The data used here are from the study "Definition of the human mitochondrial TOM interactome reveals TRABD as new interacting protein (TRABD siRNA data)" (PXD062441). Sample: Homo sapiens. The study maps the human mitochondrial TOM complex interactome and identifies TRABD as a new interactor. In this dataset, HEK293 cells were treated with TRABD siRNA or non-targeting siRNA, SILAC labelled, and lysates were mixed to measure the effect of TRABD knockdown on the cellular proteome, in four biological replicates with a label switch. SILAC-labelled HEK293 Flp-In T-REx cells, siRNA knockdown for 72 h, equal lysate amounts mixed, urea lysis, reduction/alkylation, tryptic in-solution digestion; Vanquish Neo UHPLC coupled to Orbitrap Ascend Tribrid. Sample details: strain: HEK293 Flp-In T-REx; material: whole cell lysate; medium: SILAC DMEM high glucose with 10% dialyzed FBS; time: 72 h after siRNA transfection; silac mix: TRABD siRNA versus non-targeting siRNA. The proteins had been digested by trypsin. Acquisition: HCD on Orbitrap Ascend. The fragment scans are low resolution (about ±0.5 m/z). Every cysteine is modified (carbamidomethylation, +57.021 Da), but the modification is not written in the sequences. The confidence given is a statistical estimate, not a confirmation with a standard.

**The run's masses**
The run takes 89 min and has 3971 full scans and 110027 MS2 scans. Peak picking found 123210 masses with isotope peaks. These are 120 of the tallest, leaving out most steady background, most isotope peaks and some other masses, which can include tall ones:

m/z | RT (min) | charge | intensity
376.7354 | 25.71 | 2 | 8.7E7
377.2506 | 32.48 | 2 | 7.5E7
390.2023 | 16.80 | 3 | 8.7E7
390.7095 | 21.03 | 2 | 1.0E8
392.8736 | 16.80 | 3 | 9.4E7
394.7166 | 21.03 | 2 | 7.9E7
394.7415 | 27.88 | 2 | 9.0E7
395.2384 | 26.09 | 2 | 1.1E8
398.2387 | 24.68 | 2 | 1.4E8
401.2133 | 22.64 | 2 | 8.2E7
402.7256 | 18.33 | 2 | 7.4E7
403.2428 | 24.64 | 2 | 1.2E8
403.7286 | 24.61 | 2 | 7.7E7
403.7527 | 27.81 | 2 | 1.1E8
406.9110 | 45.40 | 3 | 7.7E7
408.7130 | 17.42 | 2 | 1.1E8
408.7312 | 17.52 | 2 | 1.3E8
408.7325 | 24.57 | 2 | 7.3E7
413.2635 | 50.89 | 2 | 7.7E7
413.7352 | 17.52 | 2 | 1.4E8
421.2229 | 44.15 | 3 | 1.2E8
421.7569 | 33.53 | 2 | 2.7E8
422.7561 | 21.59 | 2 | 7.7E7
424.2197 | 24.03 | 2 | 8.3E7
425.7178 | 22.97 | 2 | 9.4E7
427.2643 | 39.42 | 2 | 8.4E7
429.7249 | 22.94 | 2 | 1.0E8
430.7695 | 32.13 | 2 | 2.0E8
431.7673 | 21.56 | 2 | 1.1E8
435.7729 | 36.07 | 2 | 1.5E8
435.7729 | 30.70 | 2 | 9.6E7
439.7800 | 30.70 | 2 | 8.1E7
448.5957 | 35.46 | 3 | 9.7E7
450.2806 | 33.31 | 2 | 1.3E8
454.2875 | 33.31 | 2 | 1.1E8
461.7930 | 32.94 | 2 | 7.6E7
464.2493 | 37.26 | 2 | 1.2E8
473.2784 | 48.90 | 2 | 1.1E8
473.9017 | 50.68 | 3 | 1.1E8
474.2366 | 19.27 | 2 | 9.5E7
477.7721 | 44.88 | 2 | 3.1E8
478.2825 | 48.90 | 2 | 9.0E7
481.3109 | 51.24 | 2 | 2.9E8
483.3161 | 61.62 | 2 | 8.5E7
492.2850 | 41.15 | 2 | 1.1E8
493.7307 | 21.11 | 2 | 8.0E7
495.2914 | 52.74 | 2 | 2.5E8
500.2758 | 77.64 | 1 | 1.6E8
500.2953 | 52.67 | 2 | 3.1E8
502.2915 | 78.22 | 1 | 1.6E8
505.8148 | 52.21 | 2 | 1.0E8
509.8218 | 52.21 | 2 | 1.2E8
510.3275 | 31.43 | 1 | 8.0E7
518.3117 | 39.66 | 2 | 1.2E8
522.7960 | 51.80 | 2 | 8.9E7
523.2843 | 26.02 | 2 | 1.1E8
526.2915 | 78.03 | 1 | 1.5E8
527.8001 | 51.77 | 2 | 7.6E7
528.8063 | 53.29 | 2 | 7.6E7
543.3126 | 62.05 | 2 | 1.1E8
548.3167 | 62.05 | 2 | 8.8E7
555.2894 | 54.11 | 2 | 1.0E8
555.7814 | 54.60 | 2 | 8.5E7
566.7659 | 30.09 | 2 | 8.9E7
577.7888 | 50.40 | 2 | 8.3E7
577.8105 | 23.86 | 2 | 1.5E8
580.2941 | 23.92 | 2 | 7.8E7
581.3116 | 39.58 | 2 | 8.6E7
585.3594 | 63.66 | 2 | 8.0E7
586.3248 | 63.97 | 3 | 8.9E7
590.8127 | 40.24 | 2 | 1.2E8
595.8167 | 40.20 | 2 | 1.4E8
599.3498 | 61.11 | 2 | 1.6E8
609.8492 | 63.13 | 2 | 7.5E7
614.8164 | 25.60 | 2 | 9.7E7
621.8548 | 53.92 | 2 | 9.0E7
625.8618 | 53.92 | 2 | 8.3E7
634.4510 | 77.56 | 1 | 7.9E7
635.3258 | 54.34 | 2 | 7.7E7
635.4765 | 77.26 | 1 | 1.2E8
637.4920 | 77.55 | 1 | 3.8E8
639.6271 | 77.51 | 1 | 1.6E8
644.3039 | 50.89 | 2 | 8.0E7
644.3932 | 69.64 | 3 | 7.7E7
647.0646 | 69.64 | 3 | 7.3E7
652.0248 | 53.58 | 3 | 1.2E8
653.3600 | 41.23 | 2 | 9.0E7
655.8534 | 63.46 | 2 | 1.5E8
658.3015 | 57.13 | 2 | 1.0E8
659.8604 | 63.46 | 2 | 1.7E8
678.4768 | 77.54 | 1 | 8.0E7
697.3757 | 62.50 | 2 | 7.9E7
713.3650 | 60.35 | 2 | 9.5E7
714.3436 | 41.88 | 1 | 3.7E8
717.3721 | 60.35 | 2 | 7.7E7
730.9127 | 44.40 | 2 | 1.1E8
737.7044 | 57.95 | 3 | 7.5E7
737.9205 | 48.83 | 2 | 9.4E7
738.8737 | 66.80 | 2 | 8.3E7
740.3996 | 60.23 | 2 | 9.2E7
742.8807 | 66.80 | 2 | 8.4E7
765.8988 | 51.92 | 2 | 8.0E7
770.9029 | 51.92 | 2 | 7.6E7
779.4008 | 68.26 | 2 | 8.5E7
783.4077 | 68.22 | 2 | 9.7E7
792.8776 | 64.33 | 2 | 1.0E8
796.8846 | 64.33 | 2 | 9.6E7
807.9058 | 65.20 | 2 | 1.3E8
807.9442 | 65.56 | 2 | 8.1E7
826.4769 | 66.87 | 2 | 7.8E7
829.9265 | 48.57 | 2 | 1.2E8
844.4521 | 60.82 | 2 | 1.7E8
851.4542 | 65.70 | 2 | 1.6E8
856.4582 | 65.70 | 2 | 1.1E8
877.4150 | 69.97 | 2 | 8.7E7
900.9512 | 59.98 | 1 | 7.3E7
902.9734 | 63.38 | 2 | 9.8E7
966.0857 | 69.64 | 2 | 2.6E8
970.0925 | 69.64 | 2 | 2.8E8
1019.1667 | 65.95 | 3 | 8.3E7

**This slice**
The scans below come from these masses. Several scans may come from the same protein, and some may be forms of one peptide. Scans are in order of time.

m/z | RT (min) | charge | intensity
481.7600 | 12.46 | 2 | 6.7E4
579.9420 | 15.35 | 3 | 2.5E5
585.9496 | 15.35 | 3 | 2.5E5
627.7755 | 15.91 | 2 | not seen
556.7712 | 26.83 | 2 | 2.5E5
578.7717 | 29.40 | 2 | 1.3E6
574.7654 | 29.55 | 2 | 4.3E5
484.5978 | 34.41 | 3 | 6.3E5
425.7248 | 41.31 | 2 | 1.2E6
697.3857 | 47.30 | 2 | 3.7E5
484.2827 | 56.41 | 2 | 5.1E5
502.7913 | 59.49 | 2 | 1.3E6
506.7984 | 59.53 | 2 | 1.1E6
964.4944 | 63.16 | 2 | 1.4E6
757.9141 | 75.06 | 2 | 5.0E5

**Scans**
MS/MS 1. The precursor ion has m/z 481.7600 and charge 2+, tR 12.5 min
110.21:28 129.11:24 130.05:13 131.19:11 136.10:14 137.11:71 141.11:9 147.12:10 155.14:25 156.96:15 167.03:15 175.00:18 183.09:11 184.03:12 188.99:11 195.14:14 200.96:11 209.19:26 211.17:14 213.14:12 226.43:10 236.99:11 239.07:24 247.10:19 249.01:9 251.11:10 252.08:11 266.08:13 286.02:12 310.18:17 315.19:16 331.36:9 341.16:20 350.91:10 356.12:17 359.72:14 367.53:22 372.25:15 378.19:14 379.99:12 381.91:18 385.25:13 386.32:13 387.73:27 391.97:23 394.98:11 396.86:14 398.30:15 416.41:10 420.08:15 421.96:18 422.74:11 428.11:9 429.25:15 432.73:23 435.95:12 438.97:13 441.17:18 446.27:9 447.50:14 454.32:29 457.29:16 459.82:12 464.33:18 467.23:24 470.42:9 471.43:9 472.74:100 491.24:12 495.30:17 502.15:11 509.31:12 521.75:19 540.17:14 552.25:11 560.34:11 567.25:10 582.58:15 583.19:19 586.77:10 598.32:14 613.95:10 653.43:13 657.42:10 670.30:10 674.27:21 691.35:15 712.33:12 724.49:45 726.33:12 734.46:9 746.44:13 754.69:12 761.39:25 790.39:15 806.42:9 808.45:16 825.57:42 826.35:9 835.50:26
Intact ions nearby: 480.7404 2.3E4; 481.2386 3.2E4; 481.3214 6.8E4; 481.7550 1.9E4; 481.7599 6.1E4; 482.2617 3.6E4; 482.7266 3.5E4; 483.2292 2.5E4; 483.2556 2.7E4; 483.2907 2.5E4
Interpretation: HTAAQLGEK[+8.0142] - 0.99
Ions assigned: 137.11 y1-H2O; 155.14 y1; 211.17 a2; 239.07 b2; 310.18 b3; 341.16 y3; 454.32 y4; 472.74 p-H2O++; 491.24 b5-H2O; 509.31 b5; 653.43 y6; 724.49 y7; 790.39 b8-H2O; 808.45 b8; 825.57 y8

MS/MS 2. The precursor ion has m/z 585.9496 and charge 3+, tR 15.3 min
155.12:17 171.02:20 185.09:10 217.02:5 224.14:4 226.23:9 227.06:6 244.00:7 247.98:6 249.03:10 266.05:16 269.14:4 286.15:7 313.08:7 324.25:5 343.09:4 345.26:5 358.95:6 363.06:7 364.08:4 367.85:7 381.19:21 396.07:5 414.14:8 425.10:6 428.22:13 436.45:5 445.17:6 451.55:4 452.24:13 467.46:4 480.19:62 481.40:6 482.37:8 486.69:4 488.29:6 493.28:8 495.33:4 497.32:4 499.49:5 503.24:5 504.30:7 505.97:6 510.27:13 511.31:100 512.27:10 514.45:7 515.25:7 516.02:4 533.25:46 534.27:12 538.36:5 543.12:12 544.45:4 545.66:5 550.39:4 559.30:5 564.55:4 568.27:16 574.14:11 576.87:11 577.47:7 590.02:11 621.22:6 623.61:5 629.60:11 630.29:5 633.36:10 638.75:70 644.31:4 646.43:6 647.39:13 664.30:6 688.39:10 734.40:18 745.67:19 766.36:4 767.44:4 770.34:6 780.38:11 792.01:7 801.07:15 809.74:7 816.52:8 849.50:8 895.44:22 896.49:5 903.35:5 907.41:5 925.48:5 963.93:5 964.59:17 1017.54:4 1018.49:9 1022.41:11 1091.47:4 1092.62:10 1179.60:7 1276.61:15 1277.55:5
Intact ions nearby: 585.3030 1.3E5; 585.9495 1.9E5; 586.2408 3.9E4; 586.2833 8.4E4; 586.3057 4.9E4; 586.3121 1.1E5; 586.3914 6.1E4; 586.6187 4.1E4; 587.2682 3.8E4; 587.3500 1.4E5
Interpretation: HQDVPSQDDSK[+8.0142]PTQR[+10.0083] - 0.99
Ions assigned: 185.09 y1; 249.03 b2-NH3; 266.05 b2; 313.08 y2; 381.19 b3; 414.14 y3; 452.24 a4; 480.19 b4; 493.28 y4-H2O; 511.31 y4; 512.27 y4 M+1; 559.30 b5-H2O; 638.75 y11++; 647.39 y5; 664.30 b6; 688.39 y12++; 734.40 y6; 745.67 y13++; 801.07 y14-H2O++; 849.50 y7; 907.41 b8; 964.59 y8; 1022.41 b9; 1091.47 b10-H2O; 1092.62 y9; 1179.60 y10; 1276.61 y11; 1277.55 y11 M+1

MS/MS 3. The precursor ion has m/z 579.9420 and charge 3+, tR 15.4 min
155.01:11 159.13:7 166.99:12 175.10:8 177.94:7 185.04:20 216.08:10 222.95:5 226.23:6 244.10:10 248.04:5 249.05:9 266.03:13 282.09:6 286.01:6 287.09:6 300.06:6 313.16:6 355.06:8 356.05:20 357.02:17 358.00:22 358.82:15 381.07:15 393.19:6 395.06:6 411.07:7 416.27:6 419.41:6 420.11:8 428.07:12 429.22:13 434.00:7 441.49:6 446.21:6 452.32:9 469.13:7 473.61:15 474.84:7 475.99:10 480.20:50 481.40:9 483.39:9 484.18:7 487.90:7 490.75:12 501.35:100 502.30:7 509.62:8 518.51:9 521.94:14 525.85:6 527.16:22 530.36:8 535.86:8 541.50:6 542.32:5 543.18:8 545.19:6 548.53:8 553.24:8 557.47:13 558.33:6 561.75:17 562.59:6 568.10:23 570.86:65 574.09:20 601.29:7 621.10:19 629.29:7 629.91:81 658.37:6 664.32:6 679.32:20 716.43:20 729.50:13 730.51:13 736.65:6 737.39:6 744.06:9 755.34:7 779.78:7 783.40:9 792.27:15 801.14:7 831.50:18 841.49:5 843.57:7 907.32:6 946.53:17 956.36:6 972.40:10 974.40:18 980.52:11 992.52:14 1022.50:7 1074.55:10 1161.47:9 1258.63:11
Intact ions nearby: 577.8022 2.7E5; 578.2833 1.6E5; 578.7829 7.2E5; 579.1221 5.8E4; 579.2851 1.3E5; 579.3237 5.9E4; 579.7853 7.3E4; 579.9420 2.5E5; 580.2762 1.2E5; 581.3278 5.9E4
Relative to scan 2, the neutral mass is about 18.02 Da lighter. Shared peaks include that scan's b2, b3, b4, b6, b8 and b9. Shifted by that mass: scan 2's y6 to 716.43, y7 to 831.50, y8 to 946.53, y9 to 1074.55, y10 to 1161.47.
Interpretation: HQDVPSQDDSKPTQR - 0.99
Ions assigned: 175.10 y1; 249.05 b2-NH3; 266.03 b2; 381.07 b3; 416.27 y7++; 480.20 b4; 483.39 y4-H2O; 501.35 y4; 502.30 y4 M+1; 574.09 p-H2O+++; 629.91 y11++; 664.32 b6; 679.32 y12++; 716.43 y6; 801.14 y14++; 831.50 y7; 907.32 b8; 946.53 y8; 1022.50 b9; 1074.55 y9; 1161.47 y10; 1258.63 y11

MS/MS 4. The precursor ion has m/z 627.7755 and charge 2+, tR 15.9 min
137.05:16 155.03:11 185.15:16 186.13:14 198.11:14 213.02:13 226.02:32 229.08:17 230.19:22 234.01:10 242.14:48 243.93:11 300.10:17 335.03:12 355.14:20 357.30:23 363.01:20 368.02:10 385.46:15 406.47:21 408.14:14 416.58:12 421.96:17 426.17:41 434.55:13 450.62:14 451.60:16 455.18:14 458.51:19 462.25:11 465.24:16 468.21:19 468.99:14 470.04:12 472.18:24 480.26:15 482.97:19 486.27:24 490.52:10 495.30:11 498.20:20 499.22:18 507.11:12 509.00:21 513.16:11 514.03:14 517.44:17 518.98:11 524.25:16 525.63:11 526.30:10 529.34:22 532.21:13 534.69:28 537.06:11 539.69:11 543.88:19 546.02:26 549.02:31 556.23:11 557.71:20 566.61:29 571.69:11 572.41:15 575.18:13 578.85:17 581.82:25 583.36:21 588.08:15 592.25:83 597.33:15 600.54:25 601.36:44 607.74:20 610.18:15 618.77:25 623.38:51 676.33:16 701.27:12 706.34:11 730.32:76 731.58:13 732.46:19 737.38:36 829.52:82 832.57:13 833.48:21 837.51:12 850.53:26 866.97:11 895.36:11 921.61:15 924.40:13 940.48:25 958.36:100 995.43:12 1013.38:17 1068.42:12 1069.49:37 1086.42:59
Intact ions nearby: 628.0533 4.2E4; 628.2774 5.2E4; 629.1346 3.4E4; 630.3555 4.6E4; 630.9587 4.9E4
Interpretation: APQEVEEDDGR[+10.0083] - 0.99
Ions assigned: 185.15 y1; 242.14 y2; 408.14 b4-H2O; 426.17 b4; 455.18 y4-NH3; 472.18 y4; 543.88 y9++; 592.25 y10++; 601.36 y5; 618.77 p-H2O++; 730.32 y6; 829.52 y7; 958.36 y8; 995.43 b9-H2O; 1013.38 b9; 1068.42 y9-H2O; 1086.42 y9

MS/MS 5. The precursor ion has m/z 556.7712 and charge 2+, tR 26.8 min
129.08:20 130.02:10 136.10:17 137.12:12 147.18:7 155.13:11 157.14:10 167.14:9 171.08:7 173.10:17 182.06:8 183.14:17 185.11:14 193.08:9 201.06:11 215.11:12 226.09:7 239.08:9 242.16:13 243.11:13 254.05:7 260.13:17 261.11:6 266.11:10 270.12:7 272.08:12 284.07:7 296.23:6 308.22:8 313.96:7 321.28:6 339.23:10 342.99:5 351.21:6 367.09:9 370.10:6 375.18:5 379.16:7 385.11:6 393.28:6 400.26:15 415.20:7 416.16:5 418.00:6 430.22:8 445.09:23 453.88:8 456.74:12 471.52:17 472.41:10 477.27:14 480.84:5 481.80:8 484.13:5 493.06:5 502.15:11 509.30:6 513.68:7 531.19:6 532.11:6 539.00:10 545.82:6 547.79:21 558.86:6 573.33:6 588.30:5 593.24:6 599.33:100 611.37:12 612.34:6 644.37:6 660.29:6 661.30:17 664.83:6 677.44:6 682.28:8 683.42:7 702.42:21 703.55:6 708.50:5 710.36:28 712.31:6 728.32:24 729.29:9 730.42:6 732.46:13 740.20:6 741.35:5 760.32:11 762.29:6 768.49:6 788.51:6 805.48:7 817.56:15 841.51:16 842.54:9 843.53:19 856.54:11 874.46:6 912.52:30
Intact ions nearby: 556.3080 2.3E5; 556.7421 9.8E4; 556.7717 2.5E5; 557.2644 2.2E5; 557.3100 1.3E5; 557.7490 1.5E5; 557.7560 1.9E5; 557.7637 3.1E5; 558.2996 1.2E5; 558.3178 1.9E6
Interpretation: EAALEPSMEK[+8.0142] - 0.99
Ions assigned: 155.13 y1; 173.10 a2; 183.14 b2-H2O; 201.06 b2; 272.08 b3; 415.20 y3; 456.74 y8++; 502.15 y4; 547.79 p-H2O++; 593.24 b6-H2O; 599.33 y5; 611.37 b6; 612.34 b6 M+1; 710.36 y6-H2O; 728.32 y6; 729.29 y6 M+1; 841.51 y7; 842.54 y7 M+1; 912.52 y8

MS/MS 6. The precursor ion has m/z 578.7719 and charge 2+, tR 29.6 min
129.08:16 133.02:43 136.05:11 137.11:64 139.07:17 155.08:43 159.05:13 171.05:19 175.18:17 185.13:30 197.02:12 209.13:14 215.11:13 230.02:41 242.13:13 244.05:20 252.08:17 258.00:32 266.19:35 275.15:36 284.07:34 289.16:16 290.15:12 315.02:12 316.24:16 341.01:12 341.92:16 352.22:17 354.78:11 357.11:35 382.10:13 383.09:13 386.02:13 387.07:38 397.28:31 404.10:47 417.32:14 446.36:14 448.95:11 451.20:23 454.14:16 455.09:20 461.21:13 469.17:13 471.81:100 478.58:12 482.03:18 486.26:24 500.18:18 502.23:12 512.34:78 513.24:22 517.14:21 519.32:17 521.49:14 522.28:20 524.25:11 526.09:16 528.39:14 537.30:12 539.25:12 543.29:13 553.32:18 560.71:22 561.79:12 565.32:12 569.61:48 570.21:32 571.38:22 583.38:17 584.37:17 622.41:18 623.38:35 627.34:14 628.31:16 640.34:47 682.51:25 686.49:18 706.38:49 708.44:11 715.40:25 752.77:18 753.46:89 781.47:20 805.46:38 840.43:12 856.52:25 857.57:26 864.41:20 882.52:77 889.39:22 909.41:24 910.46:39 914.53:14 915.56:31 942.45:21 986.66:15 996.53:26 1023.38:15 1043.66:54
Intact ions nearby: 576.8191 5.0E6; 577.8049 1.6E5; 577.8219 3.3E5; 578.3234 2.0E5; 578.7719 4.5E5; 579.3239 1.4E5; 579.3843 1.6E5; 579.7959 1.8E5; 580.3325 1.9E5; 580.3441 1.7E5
Interpretation: CNELQDIEK[+8.0142] - 0.99
Ions assigned: 133.02 a1; 137.11 y1-H2O; 155.08 y1; 275.15 b2; 284.07 y2; 397.28 y3; 404.10 b3; 500.18 b4-NH3; 512.34 y4; 513.24 y4 M+1; 517.14 b4; 569.61 p-H2O++; 628.31 b5-NH3; 640.34 y5; 753.46 y6; 882.52 y7; 996.53 y8

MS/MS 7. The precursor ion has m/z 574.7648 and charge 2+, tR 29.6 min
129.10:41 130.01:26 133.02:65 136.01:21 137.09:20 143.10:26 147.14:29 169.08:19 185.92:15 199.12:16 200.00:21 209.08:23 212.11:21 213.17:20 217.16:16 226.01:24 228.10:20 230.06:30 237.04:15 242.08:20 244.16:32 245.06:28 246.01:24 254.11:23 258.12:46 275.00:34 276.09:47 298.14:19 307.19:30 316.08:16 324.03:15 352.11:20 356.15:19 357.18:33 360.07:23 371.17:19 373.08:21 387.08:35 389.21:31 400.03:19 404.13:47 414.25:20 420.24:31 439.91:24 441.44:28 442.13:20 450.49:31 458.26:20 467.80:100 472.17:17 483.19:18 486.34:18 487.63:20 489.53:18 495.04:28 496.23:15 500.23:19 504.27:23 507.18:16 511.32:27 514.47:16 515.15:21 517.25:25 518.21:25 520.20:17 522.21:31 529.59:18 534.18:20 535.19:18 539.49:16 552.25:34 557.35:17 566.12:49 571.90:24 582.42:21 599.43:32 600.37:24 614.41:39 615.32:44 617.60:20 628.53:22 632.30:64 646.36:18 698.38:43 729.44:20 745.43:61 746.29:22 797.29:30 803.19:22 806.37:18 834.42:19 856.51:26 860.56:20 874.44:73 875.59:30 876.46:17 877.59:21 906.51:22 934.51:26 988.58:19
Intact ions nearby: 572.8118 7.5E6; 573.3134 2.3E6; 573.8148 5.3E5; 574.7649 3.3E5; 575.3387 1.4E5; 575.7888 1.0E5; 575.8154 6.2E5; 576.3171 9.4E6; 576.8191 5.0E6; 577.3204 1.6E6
Compared with scan 6, the neutral mass is about 8.01 Da lighter. Shared peaks include scan 6's b2, b3 and b4. Shifted by that mass: scan 6's y1 to 147.14, y2 to 276.09, y3 to 389.21, y4 to 504.27, y5 to 632.30.
Interpretation: CNELQDIEK - 0.99
Ions assigned: 129.10 y1-H2O; 133.02 a1; 147.14 y1; 258.12 b2-NH3 or y2-H2O; 275.00 b2; 276.09 y2; 371.17 y3-H2O; 387.08 b3-NH3; 389.21 y3; 404.13 b3; 504.27 y4; 517.25 b4; 566.12 p-H2O++; 632.30 y5; 745.43 y6; 746.29 y6 M+1; 874.44 y7; 875.59 y7 M+1; 988.58 y8

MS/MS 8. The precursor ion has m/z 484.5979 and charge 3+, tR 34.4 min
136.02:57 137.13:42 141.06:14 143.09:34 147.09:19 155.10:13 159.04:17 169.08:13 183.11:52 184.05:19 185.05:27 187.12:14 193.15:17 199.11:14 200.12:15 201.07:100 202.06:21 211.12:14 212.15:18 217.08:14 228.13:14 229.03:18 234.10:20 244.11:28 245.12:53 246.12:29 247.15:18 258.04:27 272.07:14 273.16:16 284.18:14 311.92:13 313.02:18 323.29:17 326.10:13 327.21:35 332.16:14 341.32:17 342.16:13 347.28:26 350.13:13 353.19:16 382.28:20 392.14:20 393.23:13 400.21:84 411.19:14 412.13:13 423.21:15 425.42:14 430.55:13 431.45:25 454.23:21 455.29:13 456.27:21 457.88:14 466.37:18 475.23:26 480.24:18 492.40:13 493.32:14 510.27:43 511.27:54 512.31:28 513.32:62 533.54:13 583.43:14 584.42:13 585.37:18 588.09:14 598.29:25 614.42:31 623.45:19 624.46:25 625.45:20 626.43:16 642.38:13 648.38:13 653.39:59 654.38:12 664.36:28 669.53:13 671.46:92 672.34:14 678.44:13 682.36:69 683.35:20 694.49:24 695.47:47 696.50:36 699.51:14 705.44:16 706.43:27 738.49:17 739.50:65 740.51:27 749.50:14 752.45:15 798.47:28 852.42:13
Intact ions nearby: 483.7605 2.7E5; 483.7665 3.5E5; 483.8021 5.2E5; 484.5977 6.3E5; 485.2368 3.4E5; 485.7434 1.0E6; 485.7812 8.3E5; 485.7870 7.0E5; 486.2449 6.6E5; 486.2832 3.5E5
Interpretation: DIK[+8.0142]DTTVGTLSQR[+10.0083] - 0.99
Ions assigned: 183.11 b3++; 185.05 y1; 201.07 a2; 211.12 b2-H2O; 347.28 b3-H2O; 400.21 y3; 480.24 b4; 513.32 y4; 614.42 y5; 671.46 y6; 672.34 y6 M+1; 682.36 b6; 683.35 b6 M+1

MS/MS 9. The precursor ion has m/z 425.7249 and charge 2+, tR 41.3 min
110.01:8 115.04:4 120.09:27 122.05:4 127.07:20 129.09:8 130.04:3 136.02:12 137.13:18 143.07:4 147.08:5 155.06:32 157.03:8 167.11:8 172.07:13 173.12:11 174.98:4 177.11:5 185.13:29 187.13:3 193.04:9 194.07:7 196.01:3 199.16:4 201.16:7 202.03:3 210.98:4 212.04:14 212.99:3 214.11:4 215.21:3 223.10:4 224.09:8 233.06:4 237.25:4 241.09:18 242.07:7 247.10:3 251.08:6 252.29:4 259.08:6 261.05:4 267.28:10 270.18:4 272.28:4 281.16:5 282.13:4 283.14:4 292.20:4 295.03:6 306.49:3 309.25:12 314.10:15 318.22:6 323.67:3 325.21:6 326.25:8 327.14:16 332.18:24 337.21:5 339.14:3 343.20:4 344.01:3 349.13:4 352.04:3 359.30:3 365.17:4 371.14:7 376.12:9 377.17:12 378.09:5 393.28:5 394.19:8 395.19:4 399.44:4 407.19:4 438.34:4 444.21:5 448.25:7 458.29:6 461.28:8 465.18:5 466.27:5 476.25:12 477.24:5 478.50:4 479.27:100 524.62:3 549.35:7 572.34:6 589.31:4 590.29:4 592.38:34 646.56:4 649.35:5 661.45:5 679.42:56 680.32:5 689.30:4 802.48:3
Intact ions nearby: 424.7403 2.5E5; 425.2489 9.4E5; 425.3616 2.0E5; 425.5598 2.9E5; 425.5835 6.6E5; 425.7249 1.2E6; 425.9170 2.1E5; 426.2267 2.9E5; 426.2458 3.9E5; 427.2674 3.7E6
Interpretation: GNSLFFR[+10.0083] - 0.99
Ions assigned: 120.09 imm. F; 155.06 b2-NH3; 167.11 y1-H2O; 172.07 b2; 185.13 y1; 241.09 b3-H2O; 259.08 b3; 314.10 y2-H2O; 332.18 y2; 461.28 y3-H2O; 479.27 y3; 592.38 y4; 649.35 b6-NH3; 679.42 y5; 680.32 y5 M+1

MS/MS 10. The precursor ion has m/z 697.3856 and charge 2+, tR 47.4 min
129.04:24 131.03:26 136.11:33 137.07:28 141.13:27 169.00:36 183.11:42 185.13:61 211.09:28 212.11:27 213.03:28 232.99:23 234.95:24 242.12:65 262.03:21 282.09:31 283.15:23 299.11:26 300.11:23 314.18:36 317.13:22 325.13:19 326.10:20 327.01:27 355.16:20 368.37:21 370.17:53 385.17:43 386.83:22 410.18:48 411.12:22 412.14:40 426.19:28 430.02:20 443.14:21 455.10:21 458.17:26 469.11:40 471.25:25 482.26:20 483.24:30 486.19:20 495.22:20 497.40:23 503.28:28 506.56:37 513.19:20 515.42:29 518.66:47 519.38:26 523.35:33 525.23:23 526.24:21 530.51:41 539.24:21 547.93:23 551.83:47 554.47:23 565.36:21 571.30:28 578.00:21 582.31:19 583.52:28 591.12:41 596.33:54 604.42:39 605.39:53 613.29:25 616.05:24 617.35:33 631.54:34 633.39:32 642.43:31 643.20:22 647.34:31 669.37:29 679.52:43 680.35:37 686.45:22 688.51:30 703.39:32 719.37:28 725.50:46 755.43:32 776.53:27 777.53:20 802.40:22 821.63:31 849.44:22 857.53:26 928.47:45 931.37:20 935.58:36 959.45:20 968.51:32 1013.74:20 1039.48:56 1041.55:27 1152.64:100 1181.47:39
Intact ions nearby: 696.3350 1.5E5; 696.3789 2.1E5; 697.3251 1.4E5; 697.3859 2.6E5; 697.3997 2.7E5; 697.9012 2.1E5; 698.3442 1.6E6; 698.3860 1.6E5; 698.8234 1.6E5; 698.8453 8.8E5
Interpretation: LQLANEEIAQVR[+10.0083] - 0.99
Ions assigned: 185.13 y1; 242.12 b2; 355.16 b3; 412.14 y3; 426.19 b4; 483.24 y4; 596.33 y5; 669.37 b6; 688.51 p-H2O++; 725.50 y6; 968.51 y8; 1039.48 y9; 1152.64 y10

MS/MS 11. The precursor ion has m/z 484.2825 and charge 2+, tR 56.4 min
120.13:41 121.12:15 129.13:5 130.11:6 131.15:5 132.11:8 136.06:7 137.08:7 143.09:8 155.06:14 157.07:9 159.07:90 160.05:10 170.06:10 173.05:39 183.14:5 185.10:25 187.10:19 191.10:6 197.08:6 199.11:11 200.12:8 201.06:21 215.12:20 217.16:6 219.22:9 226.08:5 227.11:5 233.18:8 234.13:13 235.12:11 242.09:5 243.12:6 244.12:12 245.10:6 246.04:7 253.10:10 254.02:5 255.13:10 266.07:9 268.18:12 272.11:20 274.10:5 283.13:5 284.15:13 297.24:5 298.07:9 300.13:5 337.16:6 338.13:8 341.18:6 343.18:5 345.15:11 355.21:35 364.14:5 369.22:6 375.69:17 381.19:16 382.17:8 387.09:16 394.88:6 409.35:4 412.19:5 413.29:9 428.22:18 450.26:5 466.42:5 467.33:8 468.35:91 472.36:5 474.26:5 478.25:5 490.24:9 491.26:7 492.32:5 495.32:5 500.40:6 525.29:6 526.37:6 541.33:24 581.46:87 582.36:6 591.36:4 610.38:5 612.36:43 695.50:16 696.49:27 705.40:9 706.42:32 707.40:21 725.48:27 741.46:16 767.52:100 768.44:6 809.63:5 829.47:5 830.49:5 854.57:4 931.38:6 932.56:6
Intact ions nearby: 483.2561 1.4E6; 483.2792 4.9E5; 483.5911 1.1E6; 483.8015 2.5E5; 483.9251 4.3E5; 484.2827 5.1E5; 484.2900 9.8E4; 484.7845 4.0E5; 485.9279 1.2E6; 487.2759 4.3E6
Interpretation: AEWLLAVR[+10.0083] - 0.99
Ions assigned: 159.07 imm. W; 173.05 a2; 183.14 b2-H2O; 185.10 y1; 201.06 b2; 266.07 y2-H2O; 284.15 y2; 337.16 y3-H2O; 338.13 y3-NH3; 355.21 y3; 369.22 b3-H2O; 387.09 b3; 468.35 y4; 500.40 b4; 581.46 y5; 582.36 y5 M+1; 767.52 y6; 768.44 y6 M+1

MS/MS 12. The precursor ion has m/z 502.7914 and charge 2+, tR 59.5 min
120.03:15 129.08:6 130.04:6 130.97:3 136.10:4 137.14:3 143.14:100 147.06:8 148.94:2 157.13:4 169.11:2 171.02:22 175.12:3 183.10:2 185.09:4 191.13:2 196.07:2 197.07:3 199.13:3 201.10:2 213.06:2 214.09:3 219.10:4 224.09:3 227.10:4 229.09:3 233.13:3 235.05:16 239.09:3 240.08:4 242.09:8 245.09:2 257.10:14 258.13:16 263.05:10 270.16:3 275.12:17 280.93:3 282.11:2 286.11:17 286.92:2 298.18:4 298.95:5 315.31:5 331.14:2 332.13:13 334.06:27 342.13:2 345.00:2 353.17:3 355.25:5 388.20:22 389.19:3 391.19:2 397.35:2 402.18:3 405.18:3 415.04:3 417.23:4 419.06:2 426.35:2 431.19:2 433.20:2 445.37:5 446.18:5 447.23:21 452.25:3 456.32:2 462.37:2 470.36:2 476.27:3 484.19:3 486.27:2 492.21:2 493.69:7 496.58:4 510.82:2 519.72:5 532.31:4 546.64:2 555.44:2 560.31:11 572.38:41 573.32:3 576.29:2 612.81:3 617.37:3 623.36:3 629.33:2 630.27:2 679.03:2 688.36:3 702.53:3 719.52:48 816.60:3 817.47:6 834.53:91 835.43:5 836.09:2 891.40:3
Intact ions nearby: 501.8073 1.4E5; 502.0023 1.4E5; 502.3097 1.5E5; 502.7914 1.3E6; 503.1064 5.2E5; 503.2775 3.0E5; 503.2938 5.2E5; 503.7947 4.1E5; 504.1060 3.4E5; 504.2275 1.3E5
Interpretation: GLDFALLQK - 0.99
Ions assigned: 120.03 imm. F; 129.08 y1-H2O; 143.14 a2; 147.06 y1; 171.02 b2; 257.10 y2-H2O; 258.13 a3 or y2-NH3; 275.12 y2; 286.11 b3; 388.20 y3; 389.19 y3 M+1; 433.20 b4; 486.27 b5-H2O; 572.38 y5; 573.32 y5 M+1; 617.37 b6; 719.52 y6; 834.53 y7; 835.43 y7 M+1

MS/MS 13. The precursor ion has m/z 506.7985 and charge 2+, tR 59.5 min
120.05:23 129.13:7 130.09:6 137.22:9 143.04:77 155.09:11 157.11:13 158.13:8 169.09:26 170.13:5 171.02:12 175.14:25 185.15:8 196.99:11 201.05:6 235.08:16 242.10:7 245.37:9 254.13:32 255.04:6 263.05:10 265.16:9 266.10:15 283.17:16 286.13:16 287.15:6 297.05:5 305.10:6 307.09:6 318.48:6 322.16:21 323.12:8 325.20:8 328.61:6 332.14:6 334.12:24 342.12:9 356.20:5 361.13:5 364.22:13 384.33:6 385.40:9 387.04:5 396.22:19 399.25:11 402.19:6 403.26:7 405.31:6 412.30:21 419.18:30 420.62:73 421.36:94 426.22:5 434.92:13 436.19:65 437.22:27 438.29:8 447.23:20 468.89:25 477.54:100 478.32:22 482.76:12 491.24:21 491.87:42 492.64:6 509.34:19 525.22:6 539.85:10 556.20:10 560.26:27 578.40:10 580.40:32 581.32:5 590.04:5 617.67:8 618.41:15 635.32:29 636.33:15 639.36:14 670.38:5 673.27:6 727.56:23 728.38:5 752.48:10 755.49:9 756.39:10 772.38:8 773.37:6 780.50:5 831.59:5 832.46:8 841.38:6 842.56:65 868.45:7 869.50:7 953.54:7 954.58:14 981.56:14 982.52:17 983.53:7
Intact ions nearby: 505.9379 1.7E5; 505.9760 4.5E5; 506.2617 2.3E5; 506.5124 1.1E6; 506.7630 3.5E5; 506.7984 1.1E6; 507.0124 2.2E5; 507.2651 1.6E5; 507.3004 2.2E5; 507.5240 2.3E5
Compared with scan 12, this peptide measures about 8.01 Da heavier. Recurring here: that scan's b2 and b3. Moved by the same mass: scan 12's y1 to 155.09, y2 to 283.17, y3 to 396.22, y5 to 580.40, y6 to 727.56.
Interpretation: GLDFALLQK[+8.0142] - 0.99
Ions assigned: 120.05 imm. F; 137.22 y1-H2O; 143.04 a2; 155.09 y1; 171.02 b2; 265.16 y2-H2O; 266.10 y2-NH3; 283.17 y2; 286.13 b3; 364.22 y6++; 396.22 y3; 509.34 y4; 580.40 y5; 581.32 y5 M+1; 727.56 y6; 728.38 y6 M+1; 841.38 b8-NH3; 842.56 y7

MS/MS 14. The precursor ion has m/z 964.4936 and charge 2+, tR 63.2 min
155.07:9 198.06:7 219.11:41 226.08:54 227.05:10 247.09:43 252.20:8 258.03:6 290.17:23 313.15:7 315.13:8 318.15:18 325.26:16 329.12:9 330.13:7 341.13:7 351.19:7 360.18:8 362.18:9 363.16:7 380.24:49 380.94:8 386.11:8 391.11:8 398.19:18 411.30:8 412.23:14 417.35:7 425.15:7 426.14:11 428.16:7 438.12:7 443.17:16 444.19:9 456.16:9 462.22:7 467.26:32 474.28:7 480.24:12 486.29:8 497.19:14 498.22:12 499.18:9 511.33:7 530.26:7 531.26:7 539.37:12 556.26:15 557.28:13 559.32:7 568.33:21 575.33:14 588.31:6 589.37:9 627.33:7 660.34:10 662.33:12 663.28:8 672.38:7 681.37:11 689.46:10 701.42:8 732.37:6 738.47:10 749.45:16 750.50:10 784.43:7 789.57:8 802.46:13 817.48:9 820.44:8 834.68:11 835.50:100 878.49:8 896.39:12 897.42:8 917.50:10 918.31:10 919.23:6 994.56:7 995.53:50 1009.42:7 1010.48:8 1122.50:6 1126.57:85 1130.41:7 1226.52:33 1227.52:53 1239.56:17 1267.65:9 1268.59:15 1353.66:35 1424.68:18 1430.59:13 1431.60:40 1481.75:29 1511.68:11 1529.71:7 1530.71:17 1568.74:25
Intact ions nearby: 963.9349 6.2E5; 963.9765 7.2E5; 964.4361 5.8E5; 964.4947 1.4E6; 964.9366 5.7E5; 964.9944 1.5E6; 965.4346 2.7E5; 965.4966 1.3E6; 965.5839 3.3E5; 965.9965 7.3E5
Interpretation: FVLSGANIMCPGLTSPGAK[+8.0142] - 0.99
Ions assigned: 155.07 y1; 219.11 a2; 226.08 y2; 247.09 b2; 360.18 b3; 362.18 y4-H2O; 380.24 y4; 467.26 y5; 486.29 b5-H2O; 568.33 y6; 575.33 b6; 672.38 b7-NH3; 681.37 y7; 689.46 b7; 732.37 y15-H2O++; 738.47 y8; 784.43 b8-H2O; 802.46 b8; 817.48 y9-H2O; 835.50 y9; 995.53 y10; 1126.57 y11; 1239.56 y12; 1353.66 y13; 1424.68 y14; 1481.75 y15; 1530.71 b15-H2O; 1568.74 y16

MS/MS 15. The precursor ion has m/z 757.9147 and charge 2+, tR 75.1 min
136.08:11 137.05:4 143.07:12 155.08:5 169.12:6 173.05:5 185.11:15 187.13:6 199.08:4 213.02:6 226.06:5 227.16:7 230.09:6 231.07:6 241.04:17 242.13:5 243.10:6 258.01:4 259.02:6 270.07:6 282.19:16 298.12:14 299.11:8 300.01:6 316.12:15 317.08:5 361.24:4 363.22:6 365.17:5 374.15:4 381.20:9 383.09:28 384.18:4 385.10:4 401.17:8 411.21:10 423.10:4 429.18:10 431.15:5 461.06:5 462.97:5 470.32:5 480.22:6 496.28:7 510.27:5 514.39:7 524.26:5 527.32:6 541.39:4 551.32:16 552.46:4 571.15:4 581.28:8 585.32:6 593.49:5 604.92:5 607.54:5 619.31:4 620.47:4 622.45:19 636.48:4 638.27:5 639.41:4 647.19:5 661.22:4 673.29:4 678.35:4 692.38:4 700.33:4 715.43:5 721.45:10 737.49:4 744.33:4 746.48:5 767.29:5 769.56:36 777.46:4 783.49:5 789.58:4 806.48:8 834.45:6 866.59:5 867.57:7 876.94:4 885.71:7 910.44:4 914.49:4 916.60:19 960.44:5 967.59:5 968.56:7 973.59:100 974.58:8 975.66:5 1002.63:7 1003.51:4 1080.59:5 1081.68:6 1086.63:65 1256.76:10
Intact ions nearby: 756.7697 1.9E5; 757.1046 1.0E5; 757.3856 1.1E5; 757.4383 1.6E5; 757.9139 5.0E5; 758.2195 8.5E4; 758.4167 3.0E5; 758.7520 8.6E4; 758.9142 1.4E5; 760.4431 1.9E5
Interpretation: EEGILGFFAGLVPR[+10.0083] - 0.99
Ions assigned: 185.11 y1; 231.07 a2; 241.04 b2-H2O; 259.02 b2; 282.19 y2; 298.12 b3-H2O; 316.12 b3; 363.22 y3-H2O; 381.20 y3; 401.17 a4; 411.21 b4-H2O; 429.18 b4; 514.39 a5; 524.26 b5-H2O; 551.32 y5; 552.46 y5 M+1; 581.28 b6-H2O; 622.45 y6; 746.48 b7; 769.56 y7; 916.60 y8; 973.59 y9; 974.58 y9 M+1; 1086.63 y10; 1256.76 y12

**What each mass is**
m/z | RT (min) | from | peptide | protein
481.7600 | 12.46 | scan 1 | HTAAQLGEK[+8.0142] | SLC12A2
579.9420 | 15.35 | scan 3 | HQDVPSQDDSKPTQR | AASDHPPT
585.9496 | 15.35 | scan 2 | HQDVPSQDDSK[+8.0142]PTQR[+10.0083] | AASDHPPT
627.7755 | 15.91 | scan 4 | APQEVEEDDGR[+10.0083] | TACC3
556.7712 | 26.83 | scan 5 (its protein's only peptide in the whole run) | EAALEPSMEK[+8.0142] | GHITM (rests on one peptide)
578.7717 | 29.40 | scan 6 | CNELQDIEK[+8.0142] | SMARCA5 (or a close relative)
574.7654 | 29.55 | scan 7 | CNELQDIEK | SMARCA5 (or a close relative)
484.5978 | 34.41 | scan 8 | DIK[+8.0142]DTTVGTLSQR[+10.0083] | PSMD7
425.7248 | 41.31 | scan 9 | GNSLFFR[+10.0083] | MTCH2
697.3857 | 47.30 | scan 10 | LQLANEEIAQVR[+10.0083] | TACC3
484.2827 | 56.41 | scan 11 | AEWLLAVR[+10.0083] | AASDHPPT
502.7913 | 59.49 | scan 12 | GLDFALLQK | IK
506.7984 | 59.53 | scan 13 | GLDFALLQK[+8.0142] | IK
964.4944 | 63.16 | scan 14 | FVLSGANIMCPGLTSPGAK[+8.0142] | MCTS1 (or a close relative)
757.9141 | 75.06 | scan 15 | EEGILGFFAGLVPR[+10.0083] | MTCH2

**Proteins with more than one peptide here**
- Scans 2, 3 and 11: 2 peptides of L-aminoadipate-semialdehyde dehydrogenase-phosphopantetheinyl transferase (AASDHPPT, Q9NRN7). These scans cover residues 31-38 and 253-267 of its 309 residues.
- Scans 4 and 10: 2 peptides of Transforming acidic coiled-coil-containing protein 3 (TACC3, Q9Y6A5). These scans cover residues 377-387 and 775-786 of its 838 residues.
- Scans 9 and 15: 2 peptides of Mitochondrial carrier homolog 2 (MTCH2, Q9Y6C9). These scans cover residues 172-185 and 281-287 of its 303 residues.